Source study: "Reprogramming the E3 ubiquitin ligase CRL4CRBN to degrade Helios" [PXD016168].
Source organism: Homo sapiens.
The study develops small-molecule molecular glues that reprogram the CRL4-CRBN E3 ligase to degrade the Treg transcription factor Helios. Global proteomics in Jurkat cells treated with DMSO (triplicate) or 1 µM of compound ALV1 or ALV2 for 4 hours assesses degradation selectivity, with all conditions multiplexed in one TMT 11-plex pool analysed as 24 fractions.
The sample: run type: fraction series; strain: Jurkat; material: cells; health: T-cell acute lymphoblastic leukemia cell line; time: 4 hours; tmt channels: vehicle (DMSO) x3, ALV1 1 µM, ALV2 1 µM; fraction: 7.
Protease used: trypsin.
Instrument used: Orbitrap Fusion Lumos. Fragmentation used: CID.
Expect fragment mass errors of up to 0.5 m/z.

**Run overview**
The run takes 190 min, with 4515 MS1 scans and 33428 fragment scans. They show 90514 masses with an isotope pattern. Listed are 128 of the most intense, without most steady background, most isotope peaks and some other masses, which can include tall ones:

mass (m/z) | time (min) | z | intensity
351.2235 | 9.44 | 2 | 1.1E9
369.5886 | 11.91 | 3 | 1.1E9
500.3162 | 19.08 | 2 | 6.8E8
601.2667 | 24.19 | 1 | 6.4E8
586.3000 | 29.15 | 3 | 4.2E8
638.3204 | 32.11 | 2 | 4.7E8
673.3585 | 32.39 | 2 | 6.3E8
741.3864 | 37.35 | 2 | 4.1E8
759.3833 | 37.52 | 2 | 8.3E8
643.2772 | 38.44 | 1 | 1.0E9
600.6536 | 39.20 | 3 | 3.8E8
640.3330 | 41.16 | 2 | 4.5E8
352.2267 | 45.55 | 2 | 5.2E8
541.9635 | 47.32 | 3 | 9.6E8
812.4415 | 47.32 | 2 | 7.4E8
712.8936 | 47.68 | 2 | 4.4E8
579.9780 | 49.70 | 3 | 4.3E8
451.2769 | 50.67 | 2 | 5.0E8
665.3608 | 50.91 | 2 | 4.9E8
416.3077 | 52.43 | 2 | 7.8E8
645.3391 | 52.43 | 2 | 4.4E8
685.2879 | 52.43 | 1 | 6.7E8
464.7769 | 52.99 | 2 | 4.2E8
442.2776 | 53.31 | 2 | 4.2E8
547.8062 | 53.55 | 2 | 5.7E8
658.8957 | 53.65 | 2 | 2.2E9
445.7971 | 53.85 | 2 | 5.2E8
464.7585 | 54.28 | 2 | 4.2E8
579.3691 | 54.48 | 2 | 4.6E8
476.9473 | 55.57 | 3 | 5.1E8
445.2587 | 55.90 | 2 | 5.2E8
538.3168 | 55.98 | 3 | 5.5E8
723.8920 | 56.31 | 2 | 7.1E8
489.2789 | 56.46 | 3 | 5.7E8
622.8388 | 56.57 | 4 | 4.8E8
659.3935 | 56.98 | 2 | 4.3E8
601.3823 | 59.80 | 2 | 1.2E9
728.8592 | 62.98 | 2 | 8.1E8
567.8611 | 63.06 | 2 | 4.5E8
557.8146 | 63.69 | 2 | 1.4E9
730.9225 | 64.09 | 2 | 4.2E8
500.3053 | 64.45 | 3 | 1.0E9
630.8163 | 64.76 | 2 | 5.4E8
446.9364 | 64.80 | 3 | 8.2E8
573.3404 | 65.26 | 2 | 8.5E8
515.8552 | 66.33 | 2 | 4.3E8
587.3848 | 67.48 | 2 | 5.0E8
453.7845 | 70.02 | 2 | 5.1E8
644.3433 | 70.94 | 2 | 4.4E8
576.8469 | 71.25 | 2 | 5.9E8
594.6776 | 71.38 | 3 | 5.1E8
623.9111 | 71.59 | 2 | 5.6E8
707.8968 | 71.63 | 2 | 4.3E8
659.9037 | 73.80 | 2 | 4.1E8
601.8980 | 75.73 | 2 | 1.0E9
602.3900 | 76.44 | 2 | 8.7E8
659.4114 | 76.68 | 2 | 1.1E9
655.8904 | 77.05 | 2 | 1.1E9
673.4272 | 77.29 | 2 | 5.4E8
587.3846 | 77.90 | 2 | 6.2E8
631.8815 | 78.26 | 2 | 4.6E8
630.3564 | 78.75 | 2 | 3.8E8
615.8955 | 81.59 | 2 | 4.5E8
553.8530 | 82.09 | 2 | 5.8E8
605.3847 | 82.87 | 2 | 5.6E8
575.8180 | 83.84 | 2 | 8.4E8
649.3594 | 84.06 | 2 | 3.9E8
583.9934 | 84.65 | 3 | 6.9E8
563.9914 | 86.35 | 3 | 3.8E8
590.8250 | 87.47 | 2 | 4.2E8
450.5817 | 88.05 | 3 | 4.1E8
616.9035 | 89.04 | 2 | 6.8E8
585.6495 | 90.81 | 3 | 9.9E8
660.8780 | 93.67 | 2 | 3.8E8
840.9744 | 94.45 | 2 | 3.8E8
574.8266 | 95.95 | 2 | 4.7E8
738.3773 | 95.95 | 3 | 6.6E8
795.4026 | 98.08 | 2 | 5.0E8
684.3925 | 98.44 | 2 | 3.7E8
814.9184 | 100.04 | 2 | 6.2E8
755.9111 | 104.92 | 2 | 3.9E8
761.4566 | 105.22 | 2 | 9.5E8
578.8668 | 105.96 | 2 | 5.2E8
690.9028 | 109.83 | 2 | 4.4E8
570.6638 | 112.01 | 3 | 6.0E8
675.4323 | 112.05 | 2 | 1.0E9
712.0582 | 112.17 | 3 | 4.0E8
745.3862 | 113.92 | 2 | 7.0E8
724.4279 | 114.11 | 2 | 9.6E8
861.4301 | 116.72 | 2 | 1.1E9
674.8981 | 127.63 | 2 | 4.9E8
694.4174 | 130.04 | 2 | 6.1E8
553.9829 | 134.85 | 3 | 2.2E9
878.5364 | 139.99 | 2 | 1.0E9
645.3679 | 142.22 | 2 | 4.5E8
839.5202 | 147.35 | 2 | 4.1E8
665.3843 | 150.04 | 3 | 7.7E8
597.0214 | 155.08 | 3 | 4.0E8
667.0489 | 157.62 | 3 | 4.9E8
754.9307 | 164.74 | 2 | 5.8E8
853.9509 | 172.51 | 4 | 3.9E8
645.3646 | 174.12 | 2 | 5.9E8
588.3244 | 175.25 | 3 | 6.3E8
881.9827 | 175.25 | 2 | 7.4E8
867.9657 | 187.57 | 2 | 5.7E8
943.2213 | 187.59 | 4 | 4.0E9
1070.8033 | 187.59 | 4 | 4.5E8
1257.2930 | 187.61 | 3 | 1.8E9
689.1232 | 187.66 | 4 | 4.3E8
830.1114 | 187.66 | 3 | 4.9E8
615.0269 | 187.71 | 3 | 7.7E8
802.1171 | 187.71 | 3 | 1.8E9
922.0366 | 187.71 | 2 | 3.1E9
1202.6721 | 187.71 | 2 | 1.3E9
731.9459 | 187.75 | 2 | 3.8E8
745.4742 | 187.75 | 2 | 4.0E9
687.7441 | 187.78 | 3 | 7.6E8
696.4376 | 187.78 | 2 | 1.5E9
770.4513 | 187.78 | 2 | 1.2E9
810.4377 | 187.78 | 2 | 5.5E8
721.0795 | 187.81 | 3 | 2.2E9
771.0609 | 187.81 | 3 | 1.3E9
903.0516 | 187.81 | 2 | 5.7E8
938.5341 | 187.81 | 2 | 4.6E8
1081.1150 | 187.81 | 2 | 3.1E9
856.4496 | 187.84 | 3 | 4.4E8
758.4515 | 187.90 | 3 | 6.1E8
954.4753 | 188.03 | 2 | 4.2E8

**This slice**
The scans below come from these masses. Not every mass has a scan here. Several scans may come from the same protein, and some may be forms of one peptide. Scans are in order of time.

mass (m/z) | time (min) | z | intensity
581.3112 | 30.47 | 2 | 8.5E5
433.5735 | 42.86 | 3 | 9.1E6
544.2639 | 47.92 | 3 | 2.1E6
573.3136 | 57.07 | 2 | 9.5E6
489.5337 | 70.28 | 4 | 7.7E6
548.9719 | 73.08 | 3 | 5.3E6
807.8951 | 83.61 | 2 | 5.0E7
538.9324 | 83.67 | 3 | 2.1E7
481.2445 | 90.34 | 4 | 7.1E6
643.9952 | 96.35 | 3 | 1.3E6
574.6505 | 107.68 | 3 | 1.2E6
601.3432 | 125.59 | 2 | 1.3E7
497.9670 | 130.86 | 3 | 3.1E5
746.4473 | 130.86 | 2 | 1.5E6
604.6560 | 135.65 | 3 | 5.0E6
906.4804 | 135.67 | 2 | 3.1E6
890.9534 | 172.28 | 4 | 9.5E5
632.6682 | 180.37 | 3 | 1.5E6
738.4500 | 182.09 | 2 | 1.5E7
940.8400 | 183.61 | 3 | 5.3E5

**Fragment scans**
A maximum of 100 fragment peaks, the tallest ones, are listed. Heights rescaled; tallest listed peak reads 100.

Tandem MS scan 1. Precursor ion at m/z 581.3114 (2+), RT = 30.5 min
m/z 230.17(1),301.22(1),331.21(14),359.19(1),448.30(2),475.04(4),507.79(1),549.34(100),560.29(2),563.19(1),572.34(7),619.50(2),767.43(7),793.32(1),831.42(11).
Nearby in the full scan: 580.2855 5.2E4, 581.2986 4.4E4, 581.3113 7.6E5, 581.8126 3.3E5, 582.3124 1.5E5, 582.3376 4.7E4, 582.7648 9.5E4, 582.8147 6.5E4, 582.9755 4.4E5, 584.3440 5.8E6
Explained peaks:
359.19: b1
831.42: b5
331.21: y3 or a1
572.34: precursor-18^2
First choice: [+229.1629]-ELM[+15.9949]PDVGR - 0.90
From: Probable E3 ubiquitin-protein ligase HERC4 (HERC4, Q5GLZ8)

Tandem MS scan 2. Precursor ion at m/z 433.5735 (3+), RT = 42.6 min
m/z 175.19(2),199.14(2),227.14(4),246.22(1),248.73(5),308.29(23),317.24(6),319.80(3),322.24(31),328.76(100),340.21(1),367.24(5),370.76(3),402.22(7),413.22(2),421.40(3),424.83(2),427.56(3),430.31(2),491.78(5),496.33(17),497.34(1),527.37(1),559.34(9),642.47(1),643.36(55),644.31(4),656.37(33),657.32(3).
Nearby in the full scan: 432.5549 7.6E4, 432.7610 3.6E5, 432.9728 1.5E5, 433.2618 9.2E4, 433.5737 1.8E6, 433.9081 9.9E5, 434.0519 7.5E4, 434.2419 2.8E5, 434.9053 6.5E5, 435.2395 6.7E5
Explained peaks:
175.19: y1
246.22: y2
317.24: y3
430.31: y4
559.34: y5
656.37: y6
328.76: y6^2
402.22: y7^2
367.24: b1
496.33: b2
248.73: b2^2
643.36: b3
322.24: b3^2
370.76: b4^2
491.78: b6^2
319.80: y6-18^2
427.56: precursor-18^3
497.34: b2 iso1
644.31: b3 iso1
657.32: y6 iso1
First choice: [+229.1629]-HEFPELAAR - 0.99
From: Protein unc-13 homolog D (UNC13D, Q70J99)

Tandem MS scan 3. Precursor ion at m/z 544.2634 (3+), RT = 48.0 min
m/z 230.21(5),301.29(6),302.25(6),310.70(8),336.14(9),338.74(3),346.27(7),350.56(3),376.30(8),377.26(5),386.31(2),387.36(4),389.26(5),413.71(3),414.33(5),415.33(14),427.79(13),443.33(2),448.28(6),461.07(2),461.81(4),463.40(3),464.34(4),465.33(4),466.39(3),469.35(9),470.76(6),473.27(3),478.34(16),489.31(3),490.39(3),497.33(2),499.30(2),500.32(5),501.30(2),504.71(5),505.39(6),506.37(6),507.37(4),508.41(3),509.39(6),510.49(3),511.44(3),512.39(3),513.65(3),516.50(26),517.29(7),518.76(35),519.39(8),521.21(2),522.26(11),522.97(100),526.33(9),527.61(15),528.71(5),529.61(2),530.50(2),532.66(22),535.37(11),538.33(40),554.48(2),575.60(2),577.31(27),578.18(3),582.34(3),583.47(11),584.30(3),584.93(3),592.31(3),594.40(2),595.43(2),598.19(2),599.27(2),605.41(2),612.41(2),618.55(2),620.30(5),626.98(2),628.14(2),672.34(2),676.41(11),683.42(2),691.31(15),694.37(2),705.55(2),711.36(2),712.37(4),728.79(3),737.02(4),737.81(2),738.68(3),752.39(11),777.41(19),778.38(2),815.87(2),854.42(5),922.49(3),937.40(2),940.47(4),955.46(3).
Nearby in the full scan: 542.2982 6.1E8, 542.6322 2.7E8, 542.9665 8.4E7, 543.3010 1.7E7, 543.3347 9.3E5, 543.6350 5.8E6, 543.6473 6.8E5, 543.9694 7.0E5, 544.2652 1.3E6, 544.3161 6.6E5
Explained peaks:
448.28: y3
577.31: y4
676.41: y5
777.41: y6
940.47: y7
473.27: b2
620.30: b3
691.31: b4
854.42: b5
427.79: b5^2
955.46: b6
478.34: b6^2
527.61: b7^2
469.35: b6-18^2
518.76: b7-18^2
583.47: b8-18^2
538.33: precursor-18^3
578.18: y4 iso1
778.38: y6 iso1
First choice: [+229.1629]-ENM[+15.9949]AYTVEC[+57.0215]LR - 0.99
From: Cytochrome b-c1 complex subunit 2, mitochondrial (UQCRC2, P22695)

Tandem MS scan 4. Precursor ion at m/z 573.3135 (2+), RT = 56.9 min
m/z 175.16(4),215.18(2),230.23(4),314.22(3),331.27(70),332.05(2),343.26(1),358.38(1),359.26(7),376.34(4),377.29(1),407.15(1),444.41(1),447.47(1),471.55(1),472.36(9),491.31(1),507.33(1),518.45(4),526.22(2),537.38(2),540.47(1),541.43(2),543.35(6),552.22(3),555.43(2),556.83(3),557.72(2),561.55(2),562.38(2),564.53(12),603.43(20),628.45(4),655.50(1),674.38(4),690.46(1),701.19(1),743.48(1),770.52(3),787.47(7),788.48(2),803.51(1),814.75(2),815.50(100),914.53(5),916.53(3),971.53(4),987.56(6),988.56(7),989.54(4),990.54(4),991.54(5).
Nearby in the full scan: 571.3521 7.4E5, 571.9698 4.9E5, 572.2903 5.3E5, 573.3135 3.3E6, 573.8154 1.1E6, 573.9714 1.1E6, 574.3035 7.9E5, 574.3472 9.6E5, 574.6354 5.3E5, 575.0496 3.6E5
Explained peaks:
175.16: y1
543.35: y5
674.38: y6
359.26: b1
472.36: b2
603.43: b3
815.50: b5
914.53: b6
971.53: b7
215.18: y2-17
314.22: y3-17
770.52: y7-17
331.27: y3 or a1
564.53: precursor-18^2
First choice: [+229.1629]-ELMPDVGR - 0.99
From: Probable E3 ubiquitin-protein ligase HERC4 (HERC4, Q5GLZ8)

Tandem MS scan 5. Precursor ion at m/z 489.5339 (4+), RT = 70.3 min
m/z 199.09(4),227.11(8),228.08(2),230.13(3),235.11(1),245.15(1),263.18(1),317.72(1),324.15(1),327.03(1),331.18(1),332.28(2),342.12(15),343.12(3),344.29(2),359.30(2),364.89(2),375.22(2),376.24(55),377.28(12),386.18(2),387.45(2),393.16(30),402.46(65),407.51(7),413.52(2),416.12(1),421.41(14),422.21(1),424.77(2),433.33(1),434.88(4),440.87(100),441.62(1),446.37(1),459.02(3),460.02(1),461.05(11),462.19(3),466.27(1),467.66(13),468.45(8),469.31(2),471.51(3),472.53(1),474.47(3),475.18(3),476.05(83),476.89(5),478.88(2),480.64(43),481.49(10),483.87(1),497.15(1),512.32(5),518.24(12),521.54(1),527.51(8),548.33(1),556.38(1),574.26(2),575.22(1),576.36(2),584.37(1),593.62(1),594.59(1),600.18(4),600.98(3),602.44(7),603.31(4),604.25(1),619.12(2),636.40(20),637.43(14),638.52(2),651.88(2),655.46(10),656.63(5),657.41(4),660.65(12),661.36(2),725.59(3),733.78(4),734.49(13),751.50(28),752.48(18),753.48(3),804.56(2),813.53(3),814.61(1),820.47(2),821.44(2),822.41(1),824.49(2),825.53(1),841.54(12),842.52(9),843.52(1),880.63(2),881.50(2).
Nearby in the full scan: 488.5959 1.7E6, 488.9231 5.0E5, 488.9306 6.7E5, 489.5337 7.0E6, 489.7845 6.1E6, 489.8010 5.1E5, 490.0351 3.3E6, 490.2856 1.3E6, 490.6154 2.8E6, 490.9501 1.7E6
Explained peaks:
376.24: y1
636.40: y3
751.50: y4
880.63: y5
841.54: b6
421.41: b6^2
402.46: b9^3
660.65: b10^2
527.51: b12^3
440.87: b10^3 or y5^2
377.28: y1 iso1
First choice: [+229.1629]-RPTSGLHPEDFIK[+229.1629] - 0.99
From: Breast cancer type 1 susceptibility protein (BRCA1, P38398)

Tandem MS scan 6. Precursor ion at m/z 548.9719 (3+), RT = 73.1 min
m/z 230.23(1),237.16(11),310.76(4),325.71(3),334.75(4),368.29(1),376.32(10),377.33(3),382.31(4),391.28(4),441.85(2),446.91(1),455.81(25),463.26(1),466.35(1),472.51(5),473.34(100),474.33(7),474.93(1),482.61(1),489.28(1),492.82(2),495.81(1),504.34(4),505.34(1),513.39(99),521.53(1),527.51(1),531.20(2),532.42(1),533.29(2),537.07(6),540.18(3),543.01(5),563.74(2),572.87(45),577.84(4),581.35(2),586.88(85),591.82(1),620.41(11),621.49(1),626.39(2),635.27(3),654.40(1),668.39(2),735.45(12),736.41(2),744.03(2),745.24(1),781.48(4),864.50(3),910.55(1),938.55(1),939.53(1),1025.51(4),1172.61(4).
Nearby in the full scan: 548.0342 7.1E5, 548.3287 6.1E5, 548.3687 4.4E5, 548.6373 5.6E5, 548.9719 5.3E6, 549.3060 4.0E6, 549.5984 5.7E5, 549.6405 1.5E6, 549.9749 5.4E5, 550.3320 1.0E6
Explained peaks:
376.32: y1
473.34: y2
237.16: y2^2
620.41: y3
310.76: y3^2
735.45: y4
864.50: y5
334.75: b4^2
781.48: b5
391.28: b5^2
910.55: b6
455.81: b6^2
1025.51: b7
513.39: b7^2
1172.61: b8
586.88: b8^2
635.27: b9^2
382.31: b5-18^2
504.34: b7-18^2
577.84: b8-18^2
543.01: precursor-18^3
377.33: y1 iso1
474.33: y2 iso1
621.49: y3 iso1
736.41: y4 iso1
First choice: [+229.1629]-VHDSLEDFPK[+229.1629] - 0.99
From: Trans-acting T-cell-specific transcription factor GATA-3 (GATA3, P23771)

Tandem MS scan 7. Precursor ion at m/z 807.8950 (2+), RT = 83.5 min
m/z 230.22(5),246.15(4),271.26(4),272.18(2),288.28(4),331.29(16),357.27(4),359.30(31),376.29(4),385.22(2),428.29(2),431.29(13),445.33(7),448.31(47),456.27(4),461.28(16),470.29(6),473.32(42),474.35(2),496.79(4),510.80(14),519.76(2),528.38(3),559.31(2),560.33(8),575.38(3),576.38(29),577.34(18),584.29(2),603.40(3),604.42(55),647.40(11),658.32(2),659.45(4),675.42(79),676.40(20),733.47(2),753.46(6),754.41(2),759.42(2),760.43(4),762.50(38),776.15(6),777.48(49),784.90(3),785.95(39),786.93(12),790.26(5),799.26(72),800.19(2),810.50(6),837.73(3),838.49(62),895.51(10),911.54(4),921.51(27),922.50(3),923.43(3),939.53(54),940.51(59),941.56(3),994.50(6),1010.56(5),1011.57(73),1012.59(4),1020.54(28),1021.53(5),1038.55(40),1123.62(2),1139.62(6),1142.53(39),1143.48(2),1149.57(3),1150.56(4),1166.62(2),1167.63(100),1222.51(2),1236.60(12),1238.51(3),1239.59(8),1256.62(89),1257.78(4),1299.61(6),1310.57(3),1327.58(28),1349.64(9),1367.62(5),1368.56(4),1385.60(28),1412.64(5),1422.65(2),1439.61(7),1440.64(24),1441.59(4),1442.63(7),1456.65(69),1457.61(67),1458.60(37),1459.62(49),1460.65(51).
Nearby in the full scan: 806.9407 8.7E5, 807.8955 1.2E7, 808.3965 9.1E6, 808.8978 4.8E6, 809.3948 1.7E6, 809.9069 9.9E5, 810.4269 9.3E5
Compared with scan 3, the neutral mass is about 15.99 Da lighter. The peaks in common include scan 3's b2, y3, y4, y5, y6 and y7. Moved by the same mass: that scan's b3 to 604.42, b4 to 675.42, b5 to 838.49, b6 to 939.53.
Explained peaks:
288.28: y2
448.31: y3
577.34: y4
676.40: y5
777.48: y6
940.51: y7
1011.57: y8
1142.53: y9
1256.62: y10
359.30: b1
473.32: b2
604.42: b3
675.42: b4
838.49: b5
939.53: b6
1038.55: b7
1167.63: b8
1327.58: b9
1440.64: b10
271.26: y2-17
431.29: y3-17
559.31: y4-18
560.33: y4-17
659.45: y5-17
759.42: y6-18
760.43: y6-17
994.50: y8-17
1239.59: y10-17
456.27: b2-17
921.51: b6-18
1020.54: b7-18
1149.57: b8-18
1150.56: b8-17
1310.57: b9-17
1422.65: b10-18
331.29: a1
445.33: a2
576.38: a3
647.40: a4
810.50: a5
911.54: a6
1010.56: a7
1139.62: a8
1299.61: a9
799.26: precursor-18^2
474.35: b2 iso1
941.56: y7 iso1
1012.59: y8 iso1
1143.48: y9 iso1
1257.78: y10 iso1
1441.59: b10 iso1
First choice: [+229.1629]-ENMAYTVEC[+57.0215]LR - 0.99
From: Cytochrome b-c1 complex subunit 2, mitochondrial (UQCRC2, P22695)

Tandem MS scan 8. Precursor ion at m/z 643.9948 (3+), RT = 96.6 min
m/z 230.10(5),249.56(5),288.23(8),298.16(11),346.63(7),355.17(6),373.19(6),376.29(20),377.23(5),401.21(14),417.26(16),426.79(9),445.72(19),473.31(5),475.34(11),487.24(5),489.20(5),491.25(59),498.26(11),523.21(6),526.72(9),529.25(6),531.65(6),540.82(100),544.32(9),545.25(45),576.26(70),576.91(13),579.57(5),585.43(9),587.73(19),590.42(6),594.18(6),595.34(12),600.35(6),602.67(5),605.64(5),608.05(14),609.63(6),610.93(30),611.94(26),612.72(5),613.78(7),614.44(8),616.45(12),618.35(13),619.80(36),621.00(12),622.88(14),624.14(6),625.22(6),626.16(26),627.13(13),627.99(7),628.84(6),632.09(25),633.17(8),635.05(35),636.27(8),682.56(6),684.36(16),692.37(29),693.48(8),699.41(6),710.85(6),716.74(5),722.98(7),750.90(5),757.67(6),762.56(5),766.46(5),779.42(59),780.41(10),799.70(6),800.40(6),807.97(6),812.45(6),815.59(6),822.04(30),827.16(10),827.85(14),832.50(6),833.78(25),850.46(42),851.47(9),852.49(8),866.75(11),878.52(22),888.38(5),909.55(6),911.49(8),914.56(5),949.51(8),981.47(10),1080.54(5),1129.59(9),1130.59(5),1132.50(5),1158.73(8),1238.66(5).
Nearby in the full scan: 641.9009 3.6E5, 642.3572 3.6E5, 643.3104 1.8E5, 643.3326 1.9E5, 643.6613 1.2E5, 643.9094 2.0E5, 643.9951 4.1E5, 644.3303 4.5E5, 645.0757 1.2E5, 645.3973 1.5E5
Explained peaks:
288.23: y2
417.26: y3
545.25: y4
779.42: y6
850.46: y7
949.51: y8
475.34: y8^2
401.21: b3
498.26: b4
595.34: b5
981.47: b8
491.25: b8^2
1080.54: b9
540.82: b9^2
576.26: b10^2
822.04: b14^2
878.52: b15^2
832.50: y7-18
684.36: b12-18^2
373.19: a3
610.93: b11-18^2 or y10-18^2
619.80: y10^2 or b11^2
692.37: y5 or b6
780.41: y6 iso1
851.47: y7 iso1
First choice: [+229.1629]-GGGPPPC[+57.0215]EVASFQELR - 0.99
From: Mitogen-activated protein kinase kinase kinase 11 (MAP3K11, Q16584)

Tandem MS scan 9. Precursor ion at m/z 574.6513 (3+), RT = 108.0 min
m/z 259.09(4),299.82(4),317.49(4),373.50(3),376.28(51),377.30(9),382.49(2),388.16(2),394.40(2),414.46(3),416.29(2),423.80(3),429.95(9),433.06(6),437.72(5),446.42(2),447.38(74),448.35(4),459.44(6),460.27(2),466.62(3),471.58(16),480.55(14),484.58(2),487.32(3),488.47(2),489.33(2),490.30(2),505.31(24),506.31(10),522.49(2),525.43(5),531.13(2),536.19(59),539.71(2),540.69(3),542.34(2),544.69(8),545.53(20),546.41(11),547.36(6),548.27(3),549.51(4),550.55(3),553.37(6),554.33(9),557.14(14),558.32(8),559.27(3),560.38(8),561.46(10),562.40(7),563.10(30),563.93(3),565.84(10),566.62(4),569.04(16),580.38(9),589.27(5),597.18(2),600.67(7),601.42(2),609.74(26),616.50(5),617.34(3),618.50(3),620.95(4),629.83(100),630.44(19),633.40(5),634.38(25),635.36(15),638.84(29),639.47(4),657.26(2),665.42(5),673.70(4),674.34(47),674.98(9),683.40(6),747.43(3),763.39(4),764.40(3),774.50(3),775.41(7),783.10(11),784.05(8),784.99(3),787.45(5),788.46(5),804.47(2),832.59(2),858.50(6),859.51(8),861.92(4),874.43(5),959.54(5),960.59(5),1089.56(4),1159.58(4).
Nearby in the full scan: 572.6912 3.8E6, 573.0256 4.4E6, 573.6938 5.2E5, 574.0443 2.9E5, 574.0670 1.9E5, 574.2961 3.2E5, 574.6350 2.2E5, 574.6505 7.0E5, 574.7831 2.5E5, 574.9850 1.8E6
Explained peaks:
376.28: y1
505.31: y2
634.38: y3
763.39: y4
561.46: b3
787.45: b5
858.50: b6
429.95: b6^2
959.54: b7
480.55: b7^2
609.74: b9^2
536.19: b8-18^2
630.44: a4
569.04: precursor-18^3
377.30: y1 iso1
506.31: y2 iso1
First choice: [+229.1629]-LAFPEATEEEK[+229.1629] - 0.90
From: Carboxylesterase 3 (CES3, Q6UWW8)

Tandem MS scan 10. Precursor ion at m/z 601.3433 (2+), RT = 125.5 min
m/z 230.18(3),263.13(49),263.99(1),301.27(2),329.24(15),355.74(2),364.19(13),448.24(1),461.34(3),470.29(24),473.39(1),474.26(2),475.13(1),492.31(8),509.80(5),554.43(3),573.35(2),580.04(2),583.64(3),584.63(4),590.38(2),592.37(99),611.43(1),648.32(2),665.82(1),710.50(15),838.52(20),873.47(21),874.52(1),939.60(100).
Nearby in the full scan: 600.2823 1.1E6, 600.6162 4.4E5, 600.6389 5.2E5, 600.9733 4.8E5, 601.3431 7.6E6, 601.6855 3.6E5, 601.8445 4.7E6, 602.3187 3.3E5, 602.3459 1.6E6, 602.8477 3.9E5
Explained peaks:
263.13: y2
364.19: y3
492.31: y4
873.47: y8
329.24: b1
554.43: b3
611.43: b4
710.50: b5
838.52: b6
939.60: b7
474.26: y4-18
573.35: y5-18
301.27: a1
592.37: precursor-18^2
874.52: y8 iso1
First choice: [+229.1629]-VPQGVQTPF - 0.99
From: Lysine-specific demethylase 9 (RSBN1, Q5VWQ0)

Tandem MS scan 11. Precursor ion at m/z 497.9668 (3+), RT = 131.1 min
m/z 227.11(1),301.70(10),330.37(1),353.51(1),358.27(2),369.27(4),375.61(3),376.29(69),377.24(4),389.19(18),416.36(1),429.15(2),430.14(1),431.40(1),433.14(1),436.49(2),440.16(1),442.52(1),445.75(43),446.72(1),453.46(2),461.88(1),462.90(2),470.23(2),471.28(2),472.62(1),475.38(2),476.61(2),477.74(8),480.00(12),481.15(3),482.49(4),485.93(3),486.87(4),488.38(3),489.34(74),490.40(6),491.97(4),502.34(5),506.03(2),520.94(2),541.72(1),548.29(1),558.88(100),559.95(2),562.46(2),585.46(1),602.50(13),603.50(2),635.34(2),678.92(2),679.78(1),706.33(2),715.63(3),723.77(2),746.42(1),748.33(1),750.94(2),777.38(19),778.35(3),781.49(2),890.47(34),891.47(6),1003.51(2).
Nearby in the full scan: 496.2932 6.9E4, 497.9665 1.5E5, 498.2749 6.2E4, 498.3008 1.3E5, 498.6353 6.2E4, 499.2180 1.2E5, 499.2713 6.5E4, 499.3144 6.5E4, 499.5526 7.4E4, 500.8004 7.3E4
Explained peaks:
376.29: y1
489.34: y2
602.50: y3
301.70: y3^2
715.63: y4
706.33: b4
777.38: b5
389.19: b5^2
890.47: b6
445.75: b6^2
502.34: b7^2
558.88: b8^2
471.28: y2-18
377.24: y1 iso1
490.40: y2 iso1
603.50: y3 iso1
778.35: b5 iso1
891.47: b6 iso1
First choice: [+229.1629]-DVM[+15.9949]DALILK[+229.1629] - 0.99
From: Leucine-rich repeat-containing protein 47 (LRRC47, Q8N1G4)

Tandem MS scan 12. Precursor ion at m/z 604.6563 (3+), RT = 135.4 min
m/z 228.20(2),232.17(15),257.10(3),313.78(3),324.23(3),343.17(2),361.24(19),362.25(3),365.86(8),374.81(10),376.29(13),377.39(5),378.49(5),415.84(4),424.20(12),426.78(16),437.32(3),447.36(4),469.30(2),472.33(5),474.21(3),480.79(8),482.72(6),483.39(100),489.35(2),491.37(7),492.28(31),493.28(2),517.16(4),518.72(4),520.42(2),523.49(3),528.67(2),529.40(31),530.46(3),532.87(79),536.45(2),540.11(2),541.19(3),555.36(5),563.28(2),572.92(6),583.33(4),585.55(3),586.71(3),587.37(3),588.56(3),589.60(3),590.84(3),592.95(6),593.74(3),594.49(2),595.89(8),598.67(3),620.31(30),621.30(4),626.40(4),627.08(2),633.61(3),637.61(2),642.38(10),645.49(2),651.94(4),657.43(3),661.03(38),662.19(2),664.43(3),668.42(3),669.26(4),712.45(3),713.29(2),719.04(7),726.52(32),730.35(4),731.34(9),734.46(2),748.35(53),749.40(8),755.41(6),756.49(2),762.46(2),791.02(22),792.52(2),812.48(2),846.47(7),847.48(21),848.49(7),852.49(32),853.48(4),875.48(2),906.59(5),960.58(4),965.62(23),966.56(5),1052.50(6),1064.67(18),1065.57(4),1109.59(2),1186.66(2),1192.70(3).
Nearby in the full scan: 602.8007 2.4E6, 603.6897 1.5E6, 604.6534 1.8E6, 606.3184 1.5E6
Explained peaks:
232.17: y2
361.24: y3
492.28: y4
620.31: y5
748.35: y6
374.81: y6^2
847.48: y7
424.20: y7^2
960.58: y8
480.79: y8^2
1186.66: y10
642.38: y11^2
529.40: b3
626.40: b4
852.49: b6
426.78: b6^2
965.62: b7
483.39: b7^2
1064.67: b8
532.87: b8^2
1192.70: b9
661.03: b10^2
726.52: b11^2
791.02: b12^2
343.17: y3-18
730.35: y6-18
731.34: y6-17
362.25: y3 iso1
493.28: y4 iso1
530.46: b3 iso1
621.30: y5 iso1
749.40: y6 iso1
848.49: y7 iso1
853.48: b6 iso1
966.56: b7 iso1
1065.57: b8 iso1
First choice: [+229.1629]-GELPPELVQQMEGR - 0.99
From: Calcineurin-binding protein cabin-1 (CABIN1, Q9Y6J0)

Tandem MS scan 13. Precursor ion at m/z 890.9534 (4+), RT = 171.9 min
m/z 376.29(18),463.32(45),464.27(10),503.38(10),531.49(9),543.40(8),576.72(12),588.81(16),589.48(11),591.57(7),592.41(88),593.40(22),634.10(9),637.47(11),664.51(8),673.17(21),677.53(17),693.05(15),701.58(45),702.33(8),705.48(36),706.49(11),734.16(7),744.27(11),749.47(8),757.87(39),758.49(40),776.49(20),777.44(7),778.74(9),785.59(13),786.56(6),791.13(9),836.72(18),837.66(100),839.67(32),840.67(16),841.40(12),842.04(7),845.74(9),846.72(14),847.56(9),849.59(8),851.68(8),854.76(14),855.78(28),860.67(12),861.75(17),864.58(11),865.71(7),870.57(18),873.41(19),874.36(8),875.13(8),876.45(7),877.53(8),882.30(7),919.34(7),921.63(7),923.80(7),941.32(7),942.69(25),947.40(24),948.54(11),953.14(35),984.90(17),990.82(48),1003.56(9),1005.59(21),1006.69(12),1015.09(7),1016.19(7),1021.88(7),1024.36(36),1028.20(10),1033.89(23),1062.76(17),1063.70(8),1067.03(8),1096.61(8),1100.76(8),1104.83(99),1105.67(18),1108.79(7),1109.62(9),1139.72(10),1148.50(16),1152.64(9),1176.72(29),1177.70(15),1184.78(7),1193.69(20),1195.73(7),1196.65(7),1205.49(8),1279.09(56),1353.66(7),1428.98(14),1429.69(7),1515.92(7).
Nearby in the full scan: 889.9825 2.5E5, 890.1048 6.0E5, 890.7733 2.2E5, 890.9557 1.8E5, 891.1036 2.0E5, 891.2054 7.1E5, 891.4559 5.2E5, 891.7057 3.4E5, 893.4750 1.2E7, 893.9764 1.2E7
Explained peaks:
376.29: y1
463.32: y2
592.41: y3
705.48: y4
776.49: y5
1005.59: y7
503.38: y7^2
1152.64: y8
634.10: y9^2
1353.66: y10
677.53: y10^2
734.16: y11^2
791.13: y12^2
942.69: y15^2
1024.36: y16^2
543.40: b3
785.59: b5
1062.76: b7
1176.72: b8
701.58: b11^2
839.67: b13^2
990.82: b16^2
1104.83: b18^2
1279.09: b21^2
1428.98: b24^2
1015.09: y16-18^2
464.27: y2 iso1
593.40: y3 iso1
706.49: y4 iso1
777.44: y5 iso1
786.56: b5 iso1
1006.69: y7 iso1
1063.70: b7 iso1
1177.70: b8 iso1
First choice: [+229.1629]-VITNQYNNPAGLYSSENISNFNN[+0.9840]ALESK[+229.1629] - 0.55 or [+229.1629]-VITNQYNNPAGLYSSENISNFN[+0.9840]NALESK[+229.1629] - 0.40
The peaks do not settle the modification site.
From: PDZ and LIM domain protein 1 (PDLIM1, O00151)

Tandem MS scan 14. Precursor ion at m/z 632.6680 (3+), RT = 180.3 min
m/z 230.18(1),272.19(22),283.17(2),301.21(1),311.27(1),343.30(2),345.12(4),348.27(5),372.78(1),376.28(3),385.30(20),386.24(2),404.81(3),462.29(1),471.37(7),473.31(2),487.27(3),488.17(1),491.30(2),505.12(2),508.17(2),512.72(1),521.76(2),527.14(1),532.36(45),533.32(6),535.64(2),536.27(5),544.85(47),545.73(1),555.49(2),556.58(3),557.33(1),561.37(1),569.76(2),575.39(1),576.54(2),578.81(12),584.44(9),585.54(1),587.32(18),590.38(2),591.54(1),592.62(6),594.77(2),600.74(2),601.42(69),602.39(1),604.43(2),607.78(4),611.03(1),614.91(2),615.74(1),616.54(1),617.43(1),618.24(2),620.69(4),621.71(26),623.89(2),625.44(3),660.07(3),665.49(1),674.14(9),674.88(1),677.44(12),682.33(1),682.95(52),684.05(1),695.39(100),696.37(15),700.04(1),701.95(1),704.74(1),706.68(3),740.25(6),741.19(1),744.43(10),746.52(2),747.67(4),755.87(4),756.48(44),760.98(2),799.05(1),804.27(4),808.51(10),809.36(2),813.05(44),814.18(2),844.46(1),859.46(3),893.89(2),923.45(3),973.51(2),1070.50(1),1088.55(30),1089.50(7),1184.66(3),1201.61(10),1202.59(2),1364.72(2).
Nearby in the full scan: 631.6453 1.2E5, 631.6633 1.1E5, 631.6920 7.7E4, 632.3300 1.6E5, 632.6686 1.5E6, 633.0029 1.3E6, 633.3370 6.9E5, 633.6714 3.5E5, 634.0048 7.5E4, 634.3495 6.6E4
Explained peaks:
272.19: y2
385.30: y3
532.36: y4
695.39: y5
348.27: y5^2
808.51: y6
404.81: y6^2
923.45: y7
471.37: b2
584.44: b3
744.43: b4
859.46: b5
973.51: b6
487.27: b6^2
1088.55: b7
544.85: b7^2
1201.61: b8
601.42: b8^2
1364.72: b9
682.95: b9^2
756.48: b10^2
813.05: b11^2
677.44: y5-18
1184.66: b8-17
674.14: b9-18^2
386.24: y3 iso1
533.32: y4 iso1
585.54: b3 iso1
696.37: y5 iso1
809.36: y6 iso1
1089.50: b7 iso1
1202.59: b8 iso1
First choice: [+229.1629]-IQLC[+57.0215]DNDIYFIPR - 0.99
From: Lysine-specific demethylase 9 (RSBN1, Q5VWQ0)

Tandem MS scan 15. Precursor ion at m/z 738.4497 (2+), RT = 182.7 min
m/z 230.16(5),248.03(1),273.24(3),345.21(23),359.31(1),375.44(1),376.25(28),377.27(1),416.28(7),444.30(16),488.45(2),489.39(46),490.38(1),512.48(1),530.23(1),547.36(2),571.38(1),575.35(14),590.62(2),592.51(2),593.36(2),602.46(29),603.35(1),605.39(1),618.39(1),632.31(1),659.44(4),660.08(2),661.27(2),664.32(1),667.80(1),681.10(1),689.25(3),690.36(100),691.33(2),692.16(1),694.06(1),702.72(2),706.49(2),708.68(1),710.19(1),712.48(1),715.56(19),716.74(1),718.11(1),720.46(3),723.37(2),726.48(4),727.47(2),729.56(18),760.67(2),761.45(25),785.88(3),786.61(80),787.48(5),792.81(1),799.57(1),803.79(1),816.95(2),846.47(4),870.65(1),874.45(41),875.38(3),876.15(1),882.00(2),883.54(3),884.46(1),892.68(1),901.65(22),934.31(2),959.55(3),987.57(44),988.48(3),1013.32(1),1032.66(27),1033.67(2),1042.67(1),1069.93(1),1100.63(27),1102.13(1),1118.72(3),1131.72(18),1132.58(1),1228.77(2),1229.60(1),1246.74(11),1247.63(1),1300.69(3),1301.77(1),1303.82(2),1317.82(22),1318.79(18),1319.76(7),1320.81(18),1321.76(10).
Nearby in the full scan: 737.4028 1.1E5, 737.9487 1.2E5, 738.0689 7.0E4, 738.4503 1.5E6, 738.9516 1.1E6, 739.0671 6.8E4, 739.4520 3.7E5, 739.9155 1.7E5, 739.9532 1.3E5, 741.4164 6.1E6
Against scan 11, this peptide measures about 15.99 Da lighter. Shared peaks include scan 11's y1, y2, y3 and y4. Moved by the same mass: that scan's b4 to 690.36, b5 to 761.45, b6 to 874.45.
Explained peaks:
376.25: y1
489.39: y2
602.46: y3
715.56: y4
786.61: y5
901.65: y6
1032.66: y7
1131.72: y8
345.21: b1
444.30: b2
575.35: b3
690.36: b4
761.45: b5
874.45: b6
987.57: b7
1100.63: b8
883.54: y6-18
416.28: a2
846.47: a6
959.55: a7
729.56: precursor-18^2
377.27: y1 iso1
490.38: y2 iso1
603.35: y3 iso1
691.33: b4 iso1
716.74: y4 iso1
787.48: y5 iso1
875.38: b6 iso1
884.46: y6-18 iso1
988.48: b7 iso1
1033.67: y7 iso1
1132.58: y8 iso1
First choice: [+229.1629]-DVMDALILK[+229.1629] - 0.99
From: Leucine-rich repeat-containing protein 47 (LRRC47, Q8N1G4)

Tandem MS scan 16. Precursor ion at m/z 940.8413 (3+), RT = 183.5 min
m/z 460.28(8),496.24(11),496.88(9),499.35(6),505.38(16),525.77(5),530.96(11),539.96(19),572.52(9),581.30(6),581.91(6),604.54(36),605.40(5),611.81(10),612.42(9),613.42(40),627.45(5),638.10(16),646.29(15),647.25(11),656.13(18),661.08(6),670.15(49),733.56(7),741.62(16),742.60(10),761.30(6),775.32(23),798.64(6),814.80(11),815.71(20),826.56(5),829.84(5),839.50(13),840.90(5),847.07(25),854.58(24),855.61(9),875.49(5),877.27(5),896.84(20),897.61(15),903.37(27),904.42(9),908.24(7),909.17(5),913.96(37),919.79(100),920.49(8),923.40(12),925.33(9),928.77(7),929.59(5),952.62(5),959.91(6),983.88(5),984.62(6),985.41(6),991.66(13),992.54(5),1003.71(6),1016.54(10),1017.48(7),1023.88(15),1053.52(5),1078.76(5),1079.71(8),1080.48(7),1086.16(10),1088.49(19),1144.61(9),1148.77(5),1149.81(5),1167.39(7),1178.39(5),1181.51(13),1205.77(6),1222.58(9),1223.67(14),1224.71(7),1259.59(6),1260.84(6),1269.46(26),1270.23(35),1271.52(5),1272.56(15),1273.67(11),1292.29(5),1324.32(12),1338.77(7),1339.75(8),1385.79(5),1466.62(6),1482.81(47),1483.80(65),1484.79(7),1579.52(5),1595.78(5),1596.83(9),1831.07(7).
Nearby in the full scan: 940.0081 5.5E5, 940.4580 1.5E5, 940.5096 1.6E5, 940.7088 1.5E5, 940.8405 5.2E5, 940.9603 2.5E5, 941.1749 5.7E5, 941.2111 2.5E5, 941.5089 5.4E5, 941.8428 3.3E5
Explained peaks:
460.28: y4
646.29: y5
775.32: y6
903.37: y7
1016.54: y8
1144.61: y9
1272.56: y10
1385.79: y11
1482.81: y12
1595.78: y13
983.88: y16^2
499.35: b3
627.45: b4
854.58: b6
991.66: b7
496.24: b7^2
539.96: b8^2
613.42: b9^2
1338.77: b10
670.15: b10^2
1023.88: b16^2
1181.51: b18^2
1088.49: y18-18^2 or b17^2
855.61: b6 iso1
904.42: y7 iso1
992.54: b7 iso1
1017.48: y8 iso1
1273.67: y10 iso1
First choice: [+229.1629]-GIVQNLHSM[+15.9949]LPIQQLQEWGVER - 0.99
From: Sedoheptulokinase (SHPK, Q9UHJ6)

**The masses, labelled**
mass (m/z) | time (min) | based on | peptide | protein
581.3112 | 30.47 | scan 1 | [+229.1629]-ELM[+15.9949]PDVGR | HERC4
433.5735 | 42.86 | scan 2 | [+229.1629]-HEFPELAAR | UNC13D
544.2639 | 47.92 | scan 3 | [+229.1629]-ENM[+15.9949]AYTVEC[+57.0215]LR | UQCRC2
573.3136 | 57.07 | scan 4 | [+229.1629]-ELMPDVGR | HERC4
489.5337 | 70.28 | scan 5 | [+229.1629]-RPTSGLHPEDFIK[+229.1629] | BRCA1
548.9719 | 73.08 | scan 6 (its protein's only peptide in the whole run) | [+229.1629]-VHDSLEDFPK[+229.1629] | GATA3 (rests on one peptide)
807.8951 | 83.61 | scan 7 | [+229.1629]-ENMAYTVEC[+57.0215]LR | UQCRC2
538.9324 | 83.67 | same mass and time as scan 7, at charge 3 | [+229.1629]-ENMAYTVEC[+57.0215]LR | UQCRC2
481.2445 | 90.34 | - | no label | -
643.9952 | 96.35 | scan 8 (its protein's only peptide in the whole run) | [+229.1629]-GGGPPPC[+57.0215]EVASFQELR | MAP3K11 (rests on one peptide)
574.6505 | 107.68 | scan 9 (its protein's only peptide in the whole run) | [+229.1629]-LAFPEATEEEK[+229.1629] | CES3 (rests on one peptide)
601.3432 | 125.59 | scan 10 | [+229.1629]-VPQGVQTPF | RSBN1
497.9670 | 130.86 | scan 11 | [+229.1629]-DVM[+15.9949]DALILK[+229.1629] | LRRC47
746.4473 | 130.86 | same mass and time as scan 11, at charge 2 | [+229.1629]-DVM[+15.9949]DALILK[+229.1629] | LRRC47
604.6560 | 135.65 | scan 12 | [+229.1629]-GELPPELVQQMEGR | CABIN1
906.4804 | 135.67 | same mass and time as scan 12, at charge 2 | [+229.1629]-GELPPELVQQMEGR | CABIN1
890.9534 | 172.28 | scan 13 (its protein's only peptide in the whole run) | [+229.1629]-VITNQYNNPAGLYSSENISNFNN[+0.9840]ALESK[+229.1629] (site uncertain) | PDLIM1 (rests on one peptide)
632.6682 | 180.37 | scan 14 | [+229.1629]-IQLC[+57.0215]DNDIYFIPR | RSBN1
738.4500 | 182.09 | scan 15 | [+229.1629]-DVMDALILK[+229.1629] | LRRC47
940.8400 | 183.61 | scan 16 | [+229.1629]-GIVQNLHSM[+15.9949]LPIQQLQEWGVER | SHPK

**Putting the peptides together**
- Scans 10 and 14: 2 peptides of Lysine-specific demethylase 9 (RSBN1, Q5VWQ0). These scans cover residues 329-337 and 668-680 of its 802 residues.